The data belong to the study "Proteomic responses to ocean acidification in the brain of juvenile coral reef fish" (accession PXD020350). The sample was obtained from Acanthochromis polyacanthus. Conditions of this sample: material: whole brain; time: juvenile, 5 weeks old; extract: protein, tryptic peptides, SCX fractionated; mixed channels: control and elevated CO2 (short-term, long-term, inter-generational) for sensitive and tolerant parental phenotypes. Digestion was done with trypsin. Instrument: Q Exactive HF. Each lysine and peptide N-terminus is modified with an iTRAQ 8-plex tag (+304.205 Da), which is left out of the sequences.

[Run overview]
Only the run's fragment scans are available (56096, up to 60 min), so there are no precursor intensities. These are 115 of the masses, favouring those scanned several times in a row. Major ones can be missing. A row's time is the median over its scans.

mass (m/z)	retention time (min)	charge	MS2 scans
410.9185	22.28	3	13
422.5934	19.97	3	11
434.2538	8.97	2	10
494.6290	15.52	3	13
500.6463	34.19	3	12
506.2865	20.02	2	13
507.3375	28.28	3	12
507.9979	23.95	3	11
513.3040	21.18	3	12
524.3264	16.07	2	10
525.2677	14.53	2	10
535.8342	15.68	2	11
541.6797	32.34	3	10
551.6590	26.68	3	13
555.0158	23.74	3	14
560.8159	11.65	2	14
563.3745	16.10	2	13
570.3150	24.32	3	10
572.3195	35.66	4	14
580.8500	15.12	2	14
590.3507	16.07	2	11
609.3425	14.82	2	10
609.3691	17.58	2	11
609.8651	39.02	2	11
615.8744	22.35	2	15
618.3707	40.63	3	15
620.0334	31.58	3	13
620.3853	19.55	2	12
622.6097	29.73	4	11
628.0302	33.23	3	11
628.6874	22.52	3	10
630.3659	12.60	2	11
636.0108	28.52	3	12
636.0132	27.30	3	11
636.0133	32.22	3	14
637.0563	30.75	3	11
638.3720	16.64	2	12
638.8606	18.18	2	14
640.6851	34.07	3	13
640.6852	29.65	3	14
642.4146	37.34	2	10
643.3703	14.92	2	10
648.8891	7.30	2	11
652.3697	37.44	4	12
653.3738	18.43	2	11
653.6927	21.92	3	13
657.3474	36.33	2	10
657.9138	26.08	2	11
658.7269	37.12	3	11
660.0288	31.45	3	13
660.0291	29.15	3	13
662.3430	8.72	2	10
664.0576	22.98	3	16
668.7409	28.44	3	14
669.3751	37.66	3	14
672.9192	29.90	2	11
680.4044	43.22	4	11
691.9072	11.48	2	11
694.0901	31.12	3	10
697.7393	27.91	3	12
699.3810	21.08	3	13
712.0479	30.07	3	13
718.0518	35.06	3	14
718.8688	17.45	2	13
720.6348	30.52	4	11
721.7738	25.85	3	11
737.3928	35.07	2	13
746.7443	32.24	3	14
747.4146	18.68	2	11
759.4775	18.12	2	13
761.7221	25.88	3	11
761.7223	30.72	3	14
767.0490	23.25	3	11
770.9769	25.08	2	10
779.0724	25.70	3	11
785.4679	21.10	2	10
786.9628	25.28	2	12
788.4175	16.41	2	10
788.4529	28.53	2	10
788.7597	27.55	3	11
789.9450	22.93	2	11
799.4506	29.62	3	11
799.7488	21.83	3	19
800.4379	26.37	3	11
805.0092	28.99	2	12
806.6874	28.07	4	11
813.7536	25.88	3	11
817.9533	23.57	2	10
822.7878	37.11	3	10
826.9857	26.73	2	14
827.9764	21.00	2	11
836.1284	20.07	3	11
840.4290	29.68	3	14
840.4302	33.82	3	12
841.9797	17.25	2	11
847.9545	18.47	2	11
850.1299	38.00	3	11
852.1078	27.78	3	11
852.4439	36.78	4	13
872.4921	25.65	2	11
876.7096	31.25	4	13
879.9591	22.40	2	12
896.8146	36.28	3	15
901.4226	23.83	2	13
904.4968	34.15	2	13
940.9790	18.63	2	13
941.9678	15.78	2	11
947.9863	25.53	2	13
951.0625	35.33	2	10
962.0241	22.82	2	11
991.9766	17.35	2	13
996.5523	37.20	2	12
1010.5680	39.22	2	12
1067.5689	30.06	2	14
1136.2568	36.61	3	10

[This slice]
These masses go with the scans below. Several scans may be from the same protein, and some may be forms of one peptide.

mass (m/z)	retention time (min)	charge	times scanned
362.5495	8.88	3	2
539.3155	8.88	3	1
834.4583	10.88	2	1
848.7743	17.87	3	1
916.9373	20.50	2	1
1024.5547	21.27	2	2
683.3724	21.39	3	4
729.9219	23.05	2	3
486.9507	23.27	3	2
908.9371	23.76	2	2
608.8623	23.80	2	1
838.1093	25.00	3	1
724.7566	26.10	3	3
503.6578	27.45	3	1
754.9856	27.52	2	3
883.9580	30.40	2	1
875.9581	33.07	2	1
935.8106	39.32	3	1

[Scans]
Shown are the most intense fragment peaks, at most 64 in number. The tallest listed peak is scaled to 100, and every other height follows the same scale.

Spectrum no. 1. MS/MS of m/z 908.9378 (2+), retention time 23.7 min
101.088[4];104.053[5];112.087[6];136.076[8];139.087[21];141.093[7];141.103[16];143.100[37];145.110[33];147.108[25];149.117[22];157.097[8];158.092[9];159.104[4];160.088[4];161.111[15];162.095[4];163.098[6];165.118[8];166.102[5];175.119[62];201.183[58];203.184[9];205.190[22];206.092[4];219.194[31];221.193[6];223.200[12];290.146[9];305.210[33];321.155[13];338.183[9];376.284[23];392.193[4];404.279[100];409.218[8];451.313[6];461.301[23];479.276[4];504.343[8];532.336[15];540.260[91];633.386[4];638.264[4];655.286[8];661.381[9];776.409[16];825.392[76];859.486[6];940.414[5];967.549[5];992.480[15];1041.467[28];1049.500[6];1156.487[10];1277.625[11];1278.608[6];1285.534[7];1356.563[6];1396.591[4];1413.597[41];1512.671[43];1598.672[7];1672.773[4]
Annotated peaks: 175.119: y_1, 338.183: y_2, 409.218: y_3, 540.260: y_4, 655.286: y_5, 825.392: y_7, 940.414: y_8, 1041.467: y_9, 1156.487: y_10, 1285.534: y_11, 1356.563: y_12, 1413.597: y_13, 404.279: b_1, 461.301: b_2, 532.336: b_3, 661.381: b_4, 776.409: b_5, 992.480: b_7, 1049.500: b_8, 1277.625: b_10, 158.092: y_1-NH3, 321.155: y_2-NH3, 392.193: y_3-NH3, 638.264: y_5-NH3, 376.284: a_1, 504.343: a_3, 633.386: a_4, 104.053: immonium M, 112.087: immonium R-NH3, 136.076: immonium Y, 305.210: tag ion
Candidate: VGAEDTDGIDMAYR
Confidence in the match: secure, 99%
Protein: Alanine--tRNA ligase (AARS, A0A3Q1FTP4)

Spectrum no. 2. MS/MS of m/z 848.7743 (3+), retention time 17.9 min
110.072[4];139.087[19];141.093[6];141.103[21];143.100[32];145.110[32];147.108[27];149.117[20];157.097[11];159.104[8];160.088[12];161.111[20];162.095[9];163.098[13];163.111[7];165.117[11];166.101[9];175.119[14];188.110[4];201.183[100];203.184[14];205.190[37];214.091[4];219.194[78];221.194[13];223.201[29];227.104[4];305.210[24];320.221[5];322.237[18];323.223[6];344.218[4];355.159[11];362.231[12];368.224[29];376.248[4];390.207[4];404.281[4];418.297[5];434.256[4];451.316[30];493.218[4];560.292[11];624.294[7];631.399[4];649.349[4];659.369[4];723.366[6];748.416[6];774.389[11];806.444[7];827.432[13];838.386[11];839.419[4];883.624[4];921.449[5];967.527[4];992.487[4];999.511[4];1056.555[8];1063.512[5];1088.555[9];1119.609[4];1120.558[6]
Annotated peaks: 451.316: y_1, 883.624: y_2, 362.231: b_1, 624.294: b_3, 723.366: b_4, 838.386: b_5, 560.292: b_3-CH4SO, 774.389: b_5-CH4SO, 827.432: parent-CH4SO³⁺, 305.210: tag ion
Candidate: GM[Oxidation]DVDM[Oxidation]AAFEEEKK
Confidence in the match: probable, 90%
Protein: Alanine--tRNA ligase (AARS, A0A3Q1FTP4)

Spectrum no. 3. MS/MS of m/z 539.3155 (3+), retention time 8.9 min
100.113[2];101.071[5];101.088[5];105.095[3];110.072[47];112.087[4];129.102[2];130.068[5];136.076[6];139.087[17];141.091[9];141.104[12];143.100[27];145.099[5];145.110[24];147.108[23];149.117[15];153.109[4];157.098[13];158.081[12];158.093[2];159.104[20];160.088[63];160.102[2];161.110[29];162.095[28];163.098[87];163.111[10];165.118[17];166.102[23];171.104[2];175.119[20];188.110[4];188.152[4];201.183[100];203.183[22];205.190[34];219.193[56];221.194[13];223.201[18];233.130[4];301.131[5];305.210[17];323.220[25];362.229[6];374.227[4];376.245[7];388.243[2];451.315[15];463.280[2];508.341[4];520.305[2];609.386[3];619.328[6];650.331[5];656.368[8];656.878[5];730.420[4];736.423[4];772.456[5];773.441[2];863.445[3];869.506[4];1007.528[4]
Annotated peaks: 451.315: y_1, 508.341: y_2, 609.386: y_3, 772.456: y_4, 869.506: y_5, 362.229: b_1, 463.280: b_2, 520.305: b_3, 374.227: b_5²⁺, 730.420: b_5-NH3, 112.087: immonium R-NH3, 136.076: immonium Y
Candidate: GTGARPYTGK
Confidence in the match: probable, 90%
Protein: Alanine--tRNA ligase (AARS, A0A3Q1FTP4)

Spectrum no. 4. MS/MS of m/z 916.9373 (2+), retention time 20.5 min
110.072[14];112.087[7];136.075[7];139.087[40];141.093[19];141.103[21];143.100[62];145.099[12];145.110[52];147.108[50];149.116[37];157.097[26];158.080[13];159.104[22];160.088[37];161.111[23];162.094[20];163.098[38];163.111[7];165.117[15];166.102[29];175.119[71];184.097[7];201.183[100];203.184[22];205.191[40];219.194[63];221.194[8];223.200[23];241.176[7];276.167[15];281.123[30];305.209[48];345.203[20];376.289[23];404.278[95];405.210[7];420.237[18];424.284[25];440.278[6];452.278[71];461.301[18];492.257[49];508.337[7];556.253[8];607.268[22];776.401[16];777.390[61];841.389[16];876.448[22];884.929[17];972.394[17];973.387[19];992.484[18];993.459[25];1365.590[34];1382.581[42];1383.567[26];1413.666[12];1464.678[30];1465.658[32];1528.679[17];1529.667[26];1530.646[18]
Compared with scan 1, this peptide measures about 16.00 Da heavier. Shared peaks include scan 1's b_1, b_2, b_5, b_7 and y_1. Shifted by that mass: that scan's y_4 to 556.253, y_7 to 841.389.
Annotated peaks: 175.119: y_1, 556.253: y_4, 841.389: y_7, 404.278: b_1, 461.301: b_2, 776.401: b_5, 992.484: b_7, 492.257: y_4-CH4SO, 777.390: y_7-CH4SO, 993.459: y_9-CH4SO, 1365.590: y_13-CH4SO, 376.289: a_1, 884.929: parent-CH4SO²⁺, 112.087: immonium R-NH3, 136.075: immonium Y, 305.209: tag ion
Candidate: VGAEDTDGIDM[Oxidation]AYR
Confidence in the match: probable, 90%
Protein: Alanine--tRNA ligase (AARS, A0A3Q1FTP4)

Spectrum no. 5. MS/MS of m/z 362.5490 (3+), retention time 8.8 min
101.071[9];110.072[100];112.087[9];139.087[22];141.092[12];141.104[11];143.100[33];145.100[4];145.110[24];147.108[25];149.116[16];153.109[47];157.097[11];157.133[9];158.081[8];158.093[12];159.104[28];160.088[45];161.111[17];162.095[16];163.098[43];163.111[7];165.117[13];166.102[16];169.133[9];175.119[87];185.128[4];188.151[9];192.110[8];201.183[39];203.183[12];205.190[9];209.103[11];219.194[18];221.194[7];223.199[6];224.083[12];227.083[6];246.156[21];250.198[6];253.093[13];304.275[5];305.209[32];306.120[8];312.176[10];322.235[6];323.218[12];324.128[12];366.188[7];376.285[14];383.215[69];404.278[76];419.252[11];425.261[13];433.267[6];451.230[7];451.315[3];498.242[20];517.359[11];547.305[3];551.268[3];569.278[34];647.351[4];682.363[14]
Annotated peaks: 175.119: y_1, 246.156: y_2, 383.215: y_3, 192.110: y_3²⁺, 498.242: y_4, 569.278: y_5, 682.363: y_6, 404.278: b_1, 517.359: b_2, 158.093: y_1-NH3, 366.188: y_3-NH3, 551.268: y_5-H2O, 376.285: a_1, 157.133: internal LA-CO, 185.128: internal LA, 209.103: internal HA, 253.093: internal DH, 324.128: internal ADH, 110.072: immonium H, 112.087: immonium R-NH3
Candidate: VLADHAR
Confidence in the match: secure, 99%
Protein: Alanine--tRNA ligase (AARS, A0A3Q1FTP4)

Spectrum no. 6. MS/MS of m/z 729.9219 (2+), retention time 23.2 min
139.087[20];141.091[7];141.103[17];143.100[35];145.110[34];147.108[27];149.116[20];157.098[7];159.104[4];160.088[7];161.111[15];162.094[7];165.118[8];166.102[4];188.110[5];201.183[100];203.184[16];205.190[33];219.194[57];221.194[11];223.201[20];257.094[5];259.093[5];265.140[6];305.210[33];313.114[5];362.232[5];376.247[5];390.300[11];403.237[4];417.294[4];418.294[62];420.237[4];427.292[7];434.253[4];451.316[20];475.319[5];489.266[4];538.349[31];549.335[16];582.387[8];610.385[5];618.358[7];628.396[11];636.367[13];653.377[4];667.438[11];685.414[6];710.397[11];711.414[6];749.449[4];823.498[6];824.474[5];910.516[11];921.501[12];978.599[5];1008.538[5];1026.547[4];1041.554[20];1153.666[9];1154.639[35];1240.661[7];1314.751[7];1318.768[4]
Annotated peaks: 451.316: y_1, 538.349: y_2, 653.377: y_3, 710.397: y_4, 910.516: y_6, 1041.554: y_7, 418.294: b_1, 549.335: b_2, 636.367: b_3, 749.449: b_4, 921.501: b_6, 1008.538: b_7, 403.237: y_5-H2O²⁺, 618.358: b_3-H2O, 390.300: a_1, 305.210: tag ion
Candidate: IMSLGDSK
Confidence in the match: secure, 99%
Protein: Alanine--tRNA ligase (AARS, A0A3Q1FTP4)

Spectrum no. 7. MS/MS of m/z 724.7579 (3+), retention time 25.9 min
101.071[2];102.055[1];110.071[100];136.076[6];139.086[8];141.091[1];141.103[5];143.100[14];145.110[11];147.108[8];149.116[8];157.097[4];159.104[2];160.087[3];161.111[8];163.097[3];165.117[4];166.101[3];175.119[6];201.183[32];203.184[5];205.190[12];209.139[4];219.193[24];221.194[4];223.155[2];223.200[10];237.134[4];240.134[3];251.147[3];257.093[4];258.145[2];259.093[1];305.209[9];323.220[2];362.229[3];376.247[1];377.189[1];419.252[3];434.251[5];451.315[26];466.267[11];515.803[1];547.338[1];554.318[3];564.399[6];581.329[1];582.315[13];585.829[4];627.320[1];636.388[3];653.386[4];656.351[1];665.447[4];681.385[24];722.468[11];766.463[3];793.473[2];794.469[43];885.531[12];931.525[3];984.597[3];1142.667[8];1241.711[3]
Annotated peaks: 451.315: y_1, 564.399: y_2, 665.447: y_3, 722.468: y_4, 885.531: y_5, 984.597: y_6, 1142.667: y_8, 362.229: b_1, 419.252: b_2, 582.315: b_3, 681.385: b_4, 794.469: b_5, 931.525: b_6, 466.267: b_6²⁺, 515.803: b_7²⁺, 585.829: b_9-H2O²⁺, 554.318: a_3, 653.386: a_4, 157.097: internal VG, 209.139: internal HV-CO, 223.155: internal LH-CO, 237.134: internal HV, 240.134: internal VGT-H2O, 251.147: internal LH, 258.145: internal VGT, 110.071: immonium H, 136.076: immonium Y, 305.209: tag ion
Candidate: GGYVLHVGTVYGTLK
Confidence in the match: secure, 99%
Protein: Alanine--tRNA ligase (AARS, A0A3Q1FTP4)

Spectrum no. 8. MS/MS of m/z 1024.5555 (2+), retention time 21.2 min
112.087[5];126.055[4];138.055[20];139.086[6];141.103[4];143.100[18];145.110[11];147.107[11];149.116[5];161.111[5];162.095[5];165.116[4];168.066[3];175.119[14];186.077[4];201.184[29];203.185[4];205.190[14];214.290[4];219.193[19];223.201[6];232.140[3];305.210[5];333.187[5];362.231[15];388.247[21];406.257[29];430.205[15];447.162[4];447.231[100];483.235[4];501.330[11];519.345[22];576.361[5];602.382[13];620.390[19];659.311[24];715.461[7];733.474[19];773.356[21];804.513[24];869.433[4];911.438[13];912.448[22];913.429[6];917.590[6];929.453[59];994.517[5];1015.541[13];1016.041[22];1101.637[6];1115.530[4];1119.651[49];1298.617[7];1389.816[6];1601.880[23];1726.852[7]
Annotated peaks: 175.119: y_1, 232.140: y_2, 333.187: y_3, 447.231: y_4, 659.311: y_6, 929.453: y_9, 406.257: b_1, 519.345: b_2, 620.390: b_3, 733.474: b_4, 804.513: b_5, 917.590: b_6, 1119.651: b_8, 1601.880: b_13, 430.205: y_4-NH3, 911.438: y_9-H2O, 1298.617: y_13-NH3, 501.330: b_2-H2O, 602.382: b_3-H2O, 715.461: b_4-H2O, 1101.637: b_8-H2O, 1015.541: parent-H2O²⁺, 1016.041: parent-NH3²⁺, 112.087: immonium R-NH3, 305.210: tag ion
Candidate: TITIALSDGGRPDNTGR
Confidence in the match: secure, 99%
Protein: Alanine--tRNA ligase (AARS, A0A3Q1FTP4)

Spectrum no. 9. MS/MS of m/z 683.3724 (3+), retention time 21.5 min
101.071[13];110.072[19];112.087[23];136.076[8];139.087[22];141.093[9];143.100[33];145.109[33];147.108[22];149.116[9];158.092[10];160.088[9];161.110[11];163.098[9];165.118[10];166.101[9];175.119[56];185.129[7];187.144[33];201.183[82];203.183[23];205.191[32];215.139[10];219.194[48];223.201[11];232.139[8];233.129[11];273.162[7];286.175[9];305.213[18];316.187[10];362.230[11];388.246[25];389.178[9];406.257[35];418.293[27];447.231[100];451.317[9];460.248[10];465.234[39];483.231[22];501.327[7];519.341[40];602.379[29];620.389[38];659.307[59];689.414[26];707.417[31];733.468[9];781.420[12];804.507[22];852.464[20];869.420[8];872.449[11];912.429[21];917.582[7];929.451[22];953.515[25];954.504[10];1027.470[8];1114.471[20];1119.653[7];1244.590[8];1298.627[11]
The same neutral mass as scan 8, at another charge and at about the same time. Shared peaks include that scan's b_5, b_6, b_8, y_1, y_2, y_4, y_6 and y_9.
Annotated peaks: 175.119: y_1, 232.139: y_2, 447.231: y_4, 659.307: y_6, 929.451: y_9, 465.234: y_9²⁺, 1244.590: y_12, 406.257: b_1, 519.341: b_2, 620.389: b_3, 733.468: b_4, 804.507: b_5, 917.582: b_6, 1119.653: b_8, 158.092: y_1-NH3, 912.429: y_9-NH3, 1027.470: y_10-NH3, 1114.471: y_11-NH3, 1298.627: y_13-NH3, 501.327: b_2-H2O, 602.379: b_3-H2O, 185.129: internal IA, 187.144: internal IT-CO, 215.139: internal IT, 286.175: internal TIA, 483.231: internal RPDN, 112.087: immonium R-NH3, 305.213: tag ion
Candidate: TITIALSDGGRPDNTGR
Confidence in the match: secure, 99%
Protein: Alanine--tRNA ligase (AARS, A0A3Q1FTP4)

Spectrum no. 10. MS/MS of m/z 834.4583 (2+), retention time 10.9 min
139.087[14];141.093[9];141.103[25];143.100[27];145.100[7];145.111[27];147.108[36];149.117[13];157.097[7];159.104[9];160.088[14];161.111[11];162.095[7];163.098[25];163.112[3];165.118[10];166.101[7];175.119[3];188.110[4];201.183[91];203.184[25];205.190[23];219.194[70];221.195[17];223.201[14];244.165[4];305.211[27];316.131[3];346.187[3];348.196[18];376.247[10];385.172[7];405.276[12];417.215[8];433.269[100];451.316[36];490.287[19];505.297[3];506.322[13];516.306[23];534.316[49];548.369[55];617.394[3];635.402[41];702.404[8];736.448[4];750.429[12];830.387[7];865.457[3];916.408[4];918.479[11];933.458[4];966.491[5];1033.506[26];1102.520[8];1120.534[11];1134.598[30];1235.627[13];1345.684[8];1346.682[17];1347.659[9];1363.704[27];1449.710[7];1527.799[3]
Annotated peaks: 451.316: y_1, 548.369: y_2, 635.402: y_3, 750.429: y_4, 865.457: y_5, 966.491: y_6, 1134.598: y_8, 1235.627: y_9, 433.269: b_1, 534.316: b_2, 702.404: b_4, 918.479: b_6, 1033.506: b_7, 1120.534: b_8, 617.394: y_3-H2O, 516.306: b_2-H2O, 1102.520: b_8-H2O, 405.276: a_1, 506.322: a_2, 385.172: internal PATD, 305.211: tag ion
Candidate: QTPATDDSPK
Confidence in the match: secure, 99%
Protein: Alanine--tRNA ligase (AARS, A0A3Q1FTP4)

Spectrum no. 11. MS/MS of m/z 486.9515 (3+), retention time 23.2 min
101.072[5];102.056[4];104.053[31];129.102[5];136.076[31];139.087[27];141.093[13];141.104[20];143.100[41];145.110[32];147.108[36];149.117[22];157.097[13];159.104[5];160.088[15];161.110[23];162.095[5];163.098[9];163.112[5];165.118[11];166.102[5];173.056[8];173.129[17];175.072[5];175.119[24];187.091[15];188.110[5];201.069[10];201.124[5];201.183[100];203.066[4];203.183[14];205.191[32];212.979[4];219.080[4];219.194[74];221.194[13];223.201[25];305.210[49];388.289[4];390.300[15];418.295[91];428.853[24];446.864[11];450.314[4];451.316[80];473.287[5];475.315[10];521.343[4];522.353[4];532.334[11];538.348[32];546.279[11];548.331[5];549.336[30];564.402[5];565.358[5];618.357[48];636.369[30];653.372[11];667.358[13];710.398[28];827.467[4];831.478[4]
The same neutral mass as scan 6, at another charge and at about the same time. Shared peaks include that scan's b_1, b_2, b_3, y_1, y_2, y_3 and y_4.
Annotated peaks: 451.316: y_1, 538.348: y_2, 653.372: y_3, 710.398: y_4, 418.295: b_1, 549.336: b_2, 636.369: b_3, 618.357: b_3-H2O, 390.300: a_1, 521.343: a_2, 104.053: immonium M, 305.210: tag ion
Candidate: IMSLGDSK
Confidence in the match: secure, 99%
Protein: Alanine--tRNA ligase (AARS, A0A3Q1FTP4)

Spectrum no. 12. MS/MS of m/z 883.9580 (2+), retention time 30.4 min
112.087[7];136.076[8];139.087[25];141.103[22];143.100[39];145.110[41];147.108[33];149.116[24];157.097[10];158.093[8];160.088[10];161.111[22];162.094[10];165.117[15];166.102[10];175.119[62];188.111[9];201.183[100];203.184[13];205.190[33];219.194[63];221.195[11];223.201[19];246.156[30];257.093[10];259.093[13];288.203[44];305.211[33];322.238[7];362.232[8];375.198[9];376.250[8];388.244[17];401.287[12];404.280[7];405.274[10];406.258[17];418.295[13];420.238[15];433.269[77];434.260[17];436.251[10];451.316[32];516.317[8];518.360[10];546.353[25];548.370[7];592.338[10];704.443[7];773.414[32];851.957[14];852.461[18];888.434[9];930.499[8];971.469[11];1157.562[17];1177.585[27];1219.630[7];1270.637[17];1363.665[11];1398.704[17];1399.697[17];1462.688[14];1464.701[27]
Annotated peaks: 175.119: y_1, 246.156: y_2, 375.198: y_3, 773.414: y_7, 888.434: y_8, 433.269: b_1, 546.353: b_2, 158.093: y_1-NH3, 1157.562: y_10-CH4SO, 1270.637: y_11-CH4SO, 930.499: b_5-CH4SO, 405.274: a_1, 518.360: a_2, 704.443: a_3, 851.957: parent-CH4SO²⁺, 112.087: immonium R-NH3, 305.211: tag ion, 852.461: parent-CH4SO²⁺ iso1
Candidate: QIWM[Oxidation]DLGVEEAR
Confidence in the match: secure, 99%
Protein: Alanine--tRNA ligase (AARS, A0A3Q1FTP4)

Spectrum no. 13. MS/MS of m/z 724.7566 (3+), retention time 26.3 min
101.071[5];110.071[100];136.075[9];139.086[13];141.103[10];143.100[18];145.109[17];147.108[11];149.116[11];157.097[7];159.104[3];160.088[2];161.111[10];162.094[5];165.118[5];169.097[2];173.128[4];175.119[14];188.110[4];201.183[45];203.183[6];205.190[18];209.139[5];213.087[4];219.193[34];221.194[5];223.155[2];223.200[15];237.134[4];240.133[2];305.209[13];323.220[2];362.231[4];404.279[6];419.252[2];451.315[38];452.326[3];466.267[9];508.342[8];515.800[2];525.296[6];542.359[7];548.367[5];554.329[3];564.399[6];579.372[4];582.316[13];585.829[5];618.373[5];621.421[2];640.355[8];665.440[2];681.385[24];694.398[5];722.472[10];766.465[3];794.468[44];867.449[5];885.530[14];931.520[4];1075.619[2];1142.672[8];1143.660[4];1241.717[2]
Same precursor as scan 7 and at about the same time. Recurring here: scan 7's b_6²⁺, b_7²⁺, y_1, y_2, y_3, y_4, y_5 and y_8.
Annotated peaks: 451.315: y_1, 564.399: y_2, 665.440: y_3, 722.472: y_4, 885.530: y_5, 1142.672: y_8, 362.231: b_1, 419.252: b_2, 582.316: b_3, 681.385: b_4, 794.468: b_5, 931.520: b_6, 466.267: b_6²⁺, 515.800: b_7²⁺, 585.829: b_9-H2O²⁺, 157.097: internal VG, 209.139: internal HV-CO, 237.134: internal HV, 110.071: immonium H, 136.075: immonium Y, 305.209: tag ion
Candidate: GGYVLHVGTVYGTLK
Confidence in the match: secure, 99%
Protein: Alanine--tRNA ligase (AARS, A0A3Q1FTP4)

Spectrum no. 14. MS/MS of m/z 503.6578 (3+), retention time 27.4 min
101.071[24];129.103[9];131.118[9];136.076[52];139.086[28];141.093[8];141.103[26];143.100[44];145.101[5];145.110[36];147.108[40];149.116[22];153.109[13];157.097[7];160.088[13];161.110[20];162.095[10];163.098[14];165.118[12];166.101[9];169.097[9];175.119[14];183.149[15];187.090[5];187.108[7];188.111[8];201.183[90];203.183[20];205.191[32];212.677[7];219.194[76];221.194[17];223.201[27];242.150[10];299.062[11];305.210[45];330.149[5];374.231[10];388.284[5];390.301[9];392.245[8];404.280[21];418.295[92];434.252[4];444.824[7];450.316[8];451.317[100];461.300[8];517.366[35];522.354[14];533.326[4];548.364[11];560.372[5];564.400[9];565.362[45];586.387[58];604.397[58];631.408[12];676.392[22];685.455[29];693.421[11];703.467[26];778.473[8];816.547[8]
Annotated peaks: 451.317: y_1, 565.362: y_2, 693.421: y_3, 418.295: b_1, 517.366: b_2, 604.397: b_3, 703.467: b_4, 816.547: b_5, 676.392: y_3-NH3, 586.387: b_3-H2O, 685.455: b_4-H2O, 390.301: a_1, 101.071: immonium Q, 305.210: tag ion
Candidate: LVSVLQNK
Confidence in the match: secure, 99%
Protein: Alanine--tRNA ligase (AARS, A0A3Q1FTP4)

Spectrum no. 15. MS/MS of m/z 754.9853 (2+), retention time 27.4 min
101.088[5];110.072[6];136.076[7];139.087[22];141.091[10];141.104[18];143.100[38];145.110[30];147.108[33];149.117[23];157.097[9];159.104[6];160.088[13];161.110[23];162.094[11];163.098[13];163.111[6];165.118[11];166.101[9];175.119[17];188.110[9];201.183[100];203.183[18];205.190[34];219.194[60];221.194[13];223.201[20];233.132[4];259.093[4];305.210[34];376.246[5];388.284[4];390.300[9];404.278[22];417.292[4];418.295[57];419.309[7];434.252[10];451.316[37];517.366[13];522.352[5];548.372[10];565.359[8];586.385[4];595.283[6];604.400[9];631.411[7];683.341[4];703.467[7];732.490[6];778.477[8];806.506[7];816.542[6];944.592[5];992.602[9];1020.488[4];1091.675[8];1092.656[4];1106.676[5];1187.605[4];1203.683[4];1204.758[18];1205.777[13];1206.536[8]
The same neutral mass as scan 14, at another charge and at about the same time. Recurring here: scan 14's b_1, b_2, b_3, b_4, b_5, y_1 and y_2.
Annotated peaks: 451.316: y_1, 565.359: y_2, 806.506: y_4, 992.602: y_6, 1091.675: y_7, 418.295: b_1, 517.366: b_2, 604.400: b_3, 703.467: b_4, 816.542: b_5, 944.592: b_6, 586.385: b_3-H2O, 390.300: a_1, 305.210: tag ion
Candidate: LVSVLQNK
Confidence in the match: secure, 99%
Protein: Alanine--tRNA ligase (AARS, A0A3Q1FTP4)

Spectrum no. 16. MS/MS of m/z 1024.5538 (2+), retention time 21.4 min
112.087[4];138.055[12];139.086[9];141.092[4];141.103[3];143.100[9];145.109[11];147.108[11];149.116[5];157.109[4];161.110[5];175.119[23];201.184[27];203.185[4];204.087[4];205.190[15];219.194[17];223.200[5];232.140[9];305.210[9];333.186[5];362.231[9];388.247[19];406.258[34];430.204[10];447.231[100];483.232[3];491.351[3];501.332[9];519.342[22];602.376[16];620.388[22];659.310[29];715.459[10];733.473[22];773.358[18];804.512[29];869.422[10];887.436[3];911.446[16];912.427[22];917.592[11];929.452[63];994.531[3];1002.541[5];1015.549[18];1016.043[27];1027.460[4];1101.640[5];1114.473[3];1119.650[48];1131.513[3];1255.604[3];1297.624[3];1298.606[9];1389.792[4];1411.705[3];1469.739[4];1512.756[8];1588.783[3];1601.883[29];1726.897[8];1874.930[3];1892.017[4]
The same neutral mass as scan 9, in a different charge state and at about the same time. Shared peaks include scan 9's b_5, b_6, b_8, y_1, y_2, y_4, y_6 and y_9.
Annotated peaks: 175.119: y_1, 232.140: y_2, 333.186: y_3, 447.231: y_4, 659.310: y_6, 929.452: y_9, 1131.513: y_11, 406.258: b_1, 519.342: b_2, 620.388: b_3, 733.473: b_4, 804.512: b_5, 917.592: b_6, 1119.650: b_8, 1389.792: b_11, 1601.883: b_13, 157.109: y_1-H2O, 430.204: y_4-NH3, 911.446: y_9-H2O, 912.427: y_9-NH3, 1027.460: y_10-NH3, 1114.473: y_11-NH3, 1297.624: y_13-H2O, 1298.606: y_13-NH3, 1411.705: y_14-NH3, 1512.756: y_15-NH3, 501.332: b_2-H2O, 602.376: b_3-H2O, 715.459: b_4-H2O, 1101.640: b_8-H2O, 491.351: a_2, 1015.549: parent-H2O²⁺, 1016.043: parent-NH3²⁺, 483.232: internal RPDN, 112.087: immonium R-NH3, 305.210: tag ion
Candidate: TITIALSDGGRPDNTGR
Confidence in the match: secure, 99%
Protein: Alanine--tRNA ligase (AARS, A0A3Q1FTP4)

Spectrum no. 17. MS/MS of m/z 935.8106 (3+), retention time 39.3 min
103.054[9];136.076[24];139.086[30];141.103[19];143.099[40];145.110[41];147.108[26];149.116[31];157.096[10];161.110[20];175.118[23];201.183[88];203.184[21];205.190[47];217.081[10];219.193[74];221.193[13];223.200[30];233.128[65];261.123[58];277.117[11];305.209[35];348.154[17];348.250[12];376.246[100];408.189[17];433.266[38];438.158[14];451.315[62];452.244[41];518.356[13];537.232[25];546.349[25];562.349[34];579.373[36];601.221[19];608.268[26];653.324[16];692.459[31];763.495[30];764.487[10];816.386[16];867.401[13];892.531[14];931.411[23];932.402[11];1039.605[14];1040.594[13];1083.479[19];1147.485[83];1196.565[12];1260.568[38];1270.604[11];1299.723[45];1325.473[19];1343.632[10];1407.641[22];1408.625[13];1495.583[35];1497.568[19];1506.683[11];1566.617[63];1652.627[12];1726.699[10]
Annotated peaks: 451.315: y_1, 579.373: y_2, 692.459: y_3, 763.495: y_4, 892.531: y_5, 1039.605: y_6, 1299.723: y_8, 452.244: b_1, 653.324: b_3, 816.386: b_4, 931.411: b_5, 1147.485: b_7, 1260.568: b_8, 1407.641: b_9, 1506.683: b_10, 562.349: y_2-NH3, 1196.565: b_8-CH4SO, 1343.632: b_9-CH4SO, 348.154: internal FEA, 408.189: internal PYF, 537.232: internal PYFE, 608.268: internal PYFEA, 136.076: immonium Y, 305.209: tag ion
Candidate: M[Oxidation]SNYDTDLFVPYFEAIQK
Confidence in the match: secure, 99%
Protein: Alanine--tRNA ligase (AARS, A0A3Q1FTP4)

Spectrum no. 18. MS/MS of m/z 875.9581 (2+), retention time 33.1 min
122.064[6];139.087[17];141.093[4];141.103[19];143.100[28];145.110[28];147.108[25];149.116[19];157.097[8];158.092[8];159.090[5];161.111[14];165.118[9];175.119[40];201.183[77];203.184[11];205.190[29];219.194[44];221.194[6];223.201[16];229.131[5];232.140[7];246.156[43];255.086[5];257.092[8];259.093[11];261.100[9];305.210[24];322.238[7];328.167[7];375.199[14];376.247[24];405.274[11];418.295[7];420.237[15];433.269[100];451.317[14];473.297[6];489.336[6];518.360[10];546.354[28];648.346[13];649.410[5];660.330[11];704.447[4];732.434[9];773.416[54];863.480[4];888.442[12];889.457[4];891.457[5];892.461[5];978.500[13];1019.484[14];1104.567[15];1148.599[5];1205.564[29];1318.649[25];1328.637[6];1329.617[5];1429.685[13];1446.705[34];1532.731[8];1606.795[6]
Against scan 12, this peptide measures about 16.00 Da lighter. Recurring here: scan 12's b_1, b_2, y_1, y_2, y_3, y_7 and y_8.
Annotated peaks: 175.119: y_1, 246.156: y_2, 375.199: y_3, 660.330: y_6, 773.416: y_7, 888.442: y_8, 1019.484: y_9, 1205.564: y_10, 1318.649: y_11, 433.269: b_1, 546.354: b_2, 732.434: b_3, 863.480: b_4, 978.500: b_5, 1148.599: b_7, 158.092: y_1-NH3, 229.131: y_2-NH3, 405.274: a_1, 518.360: a_2, 704.447: a_3, 157.097: internal GV, 259.093: internal EE, 159.090: immonium W, 305.210: tag ion
Candidate: QIWMDLGVEEAR
Confidence in the match: secure, 99%
Protein: Alanine--tRNA ligase (AARS, A0A3Q1FTP4)

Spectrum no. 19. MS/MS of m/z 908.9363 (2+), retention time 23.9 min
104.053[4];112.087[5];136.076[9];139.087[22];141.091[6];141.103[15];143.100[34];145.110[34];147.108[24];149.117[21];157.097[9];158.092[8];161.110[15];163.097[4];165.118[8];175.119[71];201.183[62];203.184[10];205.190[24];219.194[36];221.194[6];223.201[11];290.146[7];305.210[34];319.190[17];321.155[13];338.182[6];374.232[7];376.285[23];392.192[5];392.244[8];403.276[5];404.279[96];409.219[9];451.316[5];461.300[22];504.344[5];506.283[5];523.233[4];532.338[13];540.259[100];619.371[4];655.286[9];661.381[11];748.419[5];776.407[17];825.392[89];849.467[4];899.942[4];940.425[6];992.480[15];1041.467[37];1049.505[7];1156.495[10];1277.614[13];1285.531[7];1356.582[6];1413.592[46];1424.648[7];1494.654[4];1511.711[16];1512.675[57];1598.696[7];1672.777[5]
The same precursor as scan 1 and at about the same time. Shared peaks include that scan's y_5, y_7, y_8, y_9, y_10, y_11, y_12 and y_13.
Annotated peaks: 175.119: y_1, 338.182: y_2, 409.219: y_3, 540.259: y_4, 655.286: y_5, 825.392: y_7, 940.425: y_8, 1041.467: y_9, 1156.495: y_10, 1285.531: y_11, 1356.582: y_12, 1413.592: y_13, 404.279: b_1, 461.300: b_2, 532.338: b_3, 661.381: b_4, 776.407: b_5, 992.480: b_7, 1049.505: b_8, 1277.614: b_10, 158.092: y_1-NH3, 321.155: y_2-NH3, 392.192: y_3-NH3, 523.233: y_4-NH3, 376.285: a_1, 504.344: a_3, 104.053: immonium M, 112.087: immonium R-NH3, 136.076: immonium Y, 305.210: tag ion
Candidate: VGAEDTDGIDMAYR
Confidence in the match: secure, 99%
Protein: Alanine--tRNA ligase (AARS, A0A3Q1FTP4)

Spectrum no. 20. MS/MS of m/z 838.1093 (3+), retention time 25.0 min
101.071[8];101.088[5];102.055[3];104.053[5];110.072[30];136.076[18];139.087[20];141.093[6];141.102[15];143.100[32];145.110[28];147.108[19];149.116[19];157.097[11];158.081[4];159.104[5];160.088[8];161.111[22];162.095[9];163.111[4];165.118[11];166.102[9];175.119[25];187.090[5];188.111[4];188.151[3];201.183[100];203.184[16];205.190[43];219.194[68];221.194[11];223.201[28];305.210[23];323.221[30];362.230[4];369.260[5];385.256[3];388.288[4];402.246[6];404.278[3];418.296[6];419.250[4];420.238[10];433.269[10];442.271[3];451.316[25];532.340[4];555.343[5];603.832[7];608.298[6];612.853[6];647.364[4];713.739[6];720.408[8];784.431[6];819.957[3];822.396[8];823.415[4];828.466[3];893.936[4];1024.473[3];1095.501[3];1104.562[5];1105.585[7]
Annotated peaks: 451.316: y_1, 362.230: b_1, 608.298: b_3, 822.396: b_5, 1024.473: b_7, 1095.501: b_8, 102.055: immonium E, 104.053: immonium M, 305.210: tag ion
Candidate: GMDVDMAAFEEEKK
Confidence in the match: probable, 90%
Protein: Alanine--tRNA ligase (AARS, A0A3Q1FTP4)

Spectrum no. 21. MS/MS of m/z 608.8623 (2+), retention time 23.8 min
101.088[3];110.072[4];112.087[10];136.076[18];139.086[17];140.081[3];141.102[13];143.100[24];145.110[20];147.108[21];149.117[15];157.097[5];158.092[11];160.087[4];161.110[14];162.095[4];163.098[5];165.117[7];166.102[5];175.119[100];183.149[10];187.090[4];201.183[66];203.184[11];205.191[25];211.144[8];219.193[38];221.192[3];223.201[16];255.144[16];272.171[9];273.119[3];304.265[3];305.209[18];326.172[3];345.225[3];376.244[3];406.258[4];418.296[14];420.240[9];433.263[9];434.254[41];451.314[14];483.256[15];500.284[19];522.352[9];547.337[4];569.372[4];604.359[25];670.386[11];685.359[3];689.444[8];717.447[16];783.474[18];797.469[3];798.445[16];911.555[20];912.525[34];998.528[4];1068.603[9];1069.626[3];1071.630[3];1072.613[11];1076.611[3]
Annotated peaks: 175.119: y_1, 500.284: y_4, 670.386: y_6, 783.474: y_7, 434.254: b_1, 547.337: b_2, 604.359: b_3, 717.447: b_4, 158.092: y_1-NH3, 273.119: y_2-NH3, 483.256: y_4-NH3, 406.258: a_1, 689.444: a_4, 326.172: internal PID, 112.087: immonium R-NH3
Candidate: ELGIPIDR
Confidence in the match: secure, 99%
Protein: Alanine--tRNA ligase (AARS, A0A3Q1FTP4)

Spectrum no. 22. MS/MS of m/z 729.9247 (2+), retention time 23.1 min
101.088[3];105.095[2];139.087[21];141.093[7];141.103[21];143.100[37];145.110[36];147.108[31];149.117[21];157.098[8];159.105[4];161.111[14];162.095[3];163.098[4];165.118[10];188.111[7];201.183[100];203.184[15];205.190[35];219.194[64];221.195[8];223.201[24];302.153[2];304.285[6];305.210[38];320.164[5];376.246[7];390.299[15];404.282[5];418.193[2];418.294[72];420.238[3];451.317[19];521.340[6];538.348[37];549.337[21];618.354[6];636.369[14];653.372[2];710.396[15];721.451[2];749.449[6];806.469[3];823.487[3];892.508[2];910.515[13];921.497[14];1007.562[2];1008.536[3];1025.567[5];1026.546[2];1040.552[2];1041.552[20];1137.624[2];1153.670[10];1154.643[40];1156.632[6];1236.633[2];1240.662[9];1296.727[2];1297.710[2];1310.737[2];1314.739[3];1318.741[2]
The same neutral mass as scan 11, in a different charge state and at about the same time. Shared peaks include scan 11's b_1, b_2, b_3, y_1, y_2, y_3 and y_4.
Annotated peaks: 451.317: y_1, 538.348: y_2, 653.372: y_3, 710.396: y_4, 823.487: y_5, 910.515: y_6, 1041.552: y_7, 418.294: b_1, 549.337: b_2, 636.369: b_3, 749.449: b_4, 806.469: b_5, 921.497: b_6, 1008.536: b_7, 892.508: y_6-H2O, 618.354: b_3-H2O, 390.299: a_1, 521.340: a_2, 721.451: a_4, 305.210: tag ion
Candidate: IMSLGDSK
Confidence in the match: secure, 99%
Protein: Alanine--tRNA ligase (AARS, A0A3Q1FTP4)

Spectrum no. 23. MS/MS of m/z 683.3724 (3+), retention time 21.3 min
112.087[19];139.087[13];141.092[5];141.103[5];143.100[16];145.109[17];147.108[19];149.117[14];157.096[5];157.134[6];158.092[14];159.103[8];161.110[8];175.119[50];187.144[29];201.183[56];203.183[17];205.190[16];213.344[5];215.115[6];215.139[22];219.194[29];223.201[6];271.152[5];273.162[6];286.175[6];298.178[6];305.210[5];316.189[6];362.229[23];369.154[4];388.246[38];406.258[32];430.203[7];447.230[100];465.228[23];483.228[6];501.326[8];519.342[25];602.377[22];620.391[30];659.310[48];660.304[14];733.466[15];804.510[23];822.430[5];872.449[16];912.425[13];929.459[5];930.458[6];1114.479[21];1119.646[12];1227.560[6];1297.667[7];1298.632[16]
The same precursor as scan 9 and at about the same time. Recurring here: scan 9's b_4, b_5, b_8, y_1, y_4, y_6, y_9 and y_9²⁺.
Annotated peaks: 175.119: y_1, 447.230: y_4, 659.310: y_6, 929.459: y_9, 465.228: y_9²⁺, 406.258: b_1, 519.342: b_2, 620.391: b_3, 733.466: b_4, 804.510: b_5, 1119.646: b_8, 158.092: y_1-NH3, 215.115: y_2-NH3, 430.203: y_4-NH3, 912.425: y_9-NH3, 1114.479: y_11-NH3, 1227.560: y_12-NH3, 501.326: b_2-H2O, 602.377: b_3-H2O, 187.144: internal IT-CO, 215.139: internal IT, 271.152: internal GGR, 286.175: internal TIA, 483.228: internal RPDN, 112.087: immonium R-NH3, 305.210: tag ion, 930.458: y_9 iso1
Candidate: TITIALSDGGRPDNTGR
Confidence in the match: secure, 99%
Protein: Alanine--tRNA ligase (AARS, A0A3Q1FTP4)

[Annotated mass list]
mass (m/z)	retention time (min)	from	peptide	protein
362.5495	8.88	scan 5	VLADHAR	AARS
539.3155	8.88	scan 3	GTGARPYTGK	AARS
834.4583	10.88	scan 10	QTPATDDSPK	AARS
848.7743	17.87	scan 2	GM[Oxidation]DVDM[Oxidation]AAFEEEKK	AARS
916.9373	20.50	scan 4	VGAEDTDGIDM[Oxidation]AYR	AARS
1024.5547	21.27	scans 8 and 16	TITIALSDGGRPDNTGR	AARS
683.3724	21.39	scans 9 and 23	TITIALSDGGRPDNTGR	AARS
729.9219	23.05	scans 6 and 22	IMSLGDSK	AARS
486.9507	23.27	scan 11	IMSLGDSK	AARS
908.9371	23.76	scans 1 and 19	VGAEDTDGIDMAYR	AARS
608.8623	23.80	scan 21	ELGIPIDR	AARS
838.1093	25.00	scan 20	GMDVDMAAFEEEKK	AARS
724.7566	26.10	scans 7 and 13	GGYVLHVGTVYGTLK	AARS
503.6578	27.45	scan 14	LVSVLQNK	AARS
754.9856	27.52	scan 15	LVSVLQNK	AARS
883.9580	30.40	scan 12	QIWM[Oxidation]DLGVEEAR	AARS
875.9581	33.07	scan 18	QIWMDLGVEEAR	AARS
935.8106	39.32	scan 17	M[Oxidation]SNYDTDLFVPYFEAIQK	AARS

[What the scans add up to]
- Scans 1, 2, 3, 4, 5, 6, 7, 8, 9, 10, 11, 12, 13, 14, 15, 16, 17, 18, 19, 20, 21, 22 and 23: 12 peptides of Alanine--tRNA ligase (AARS, A0A3Q1FTP4). These scans cover residues 125-132, 154-165, 247-320, 397-404, 433-446, 477-486 and 570-584 of its 966 residues.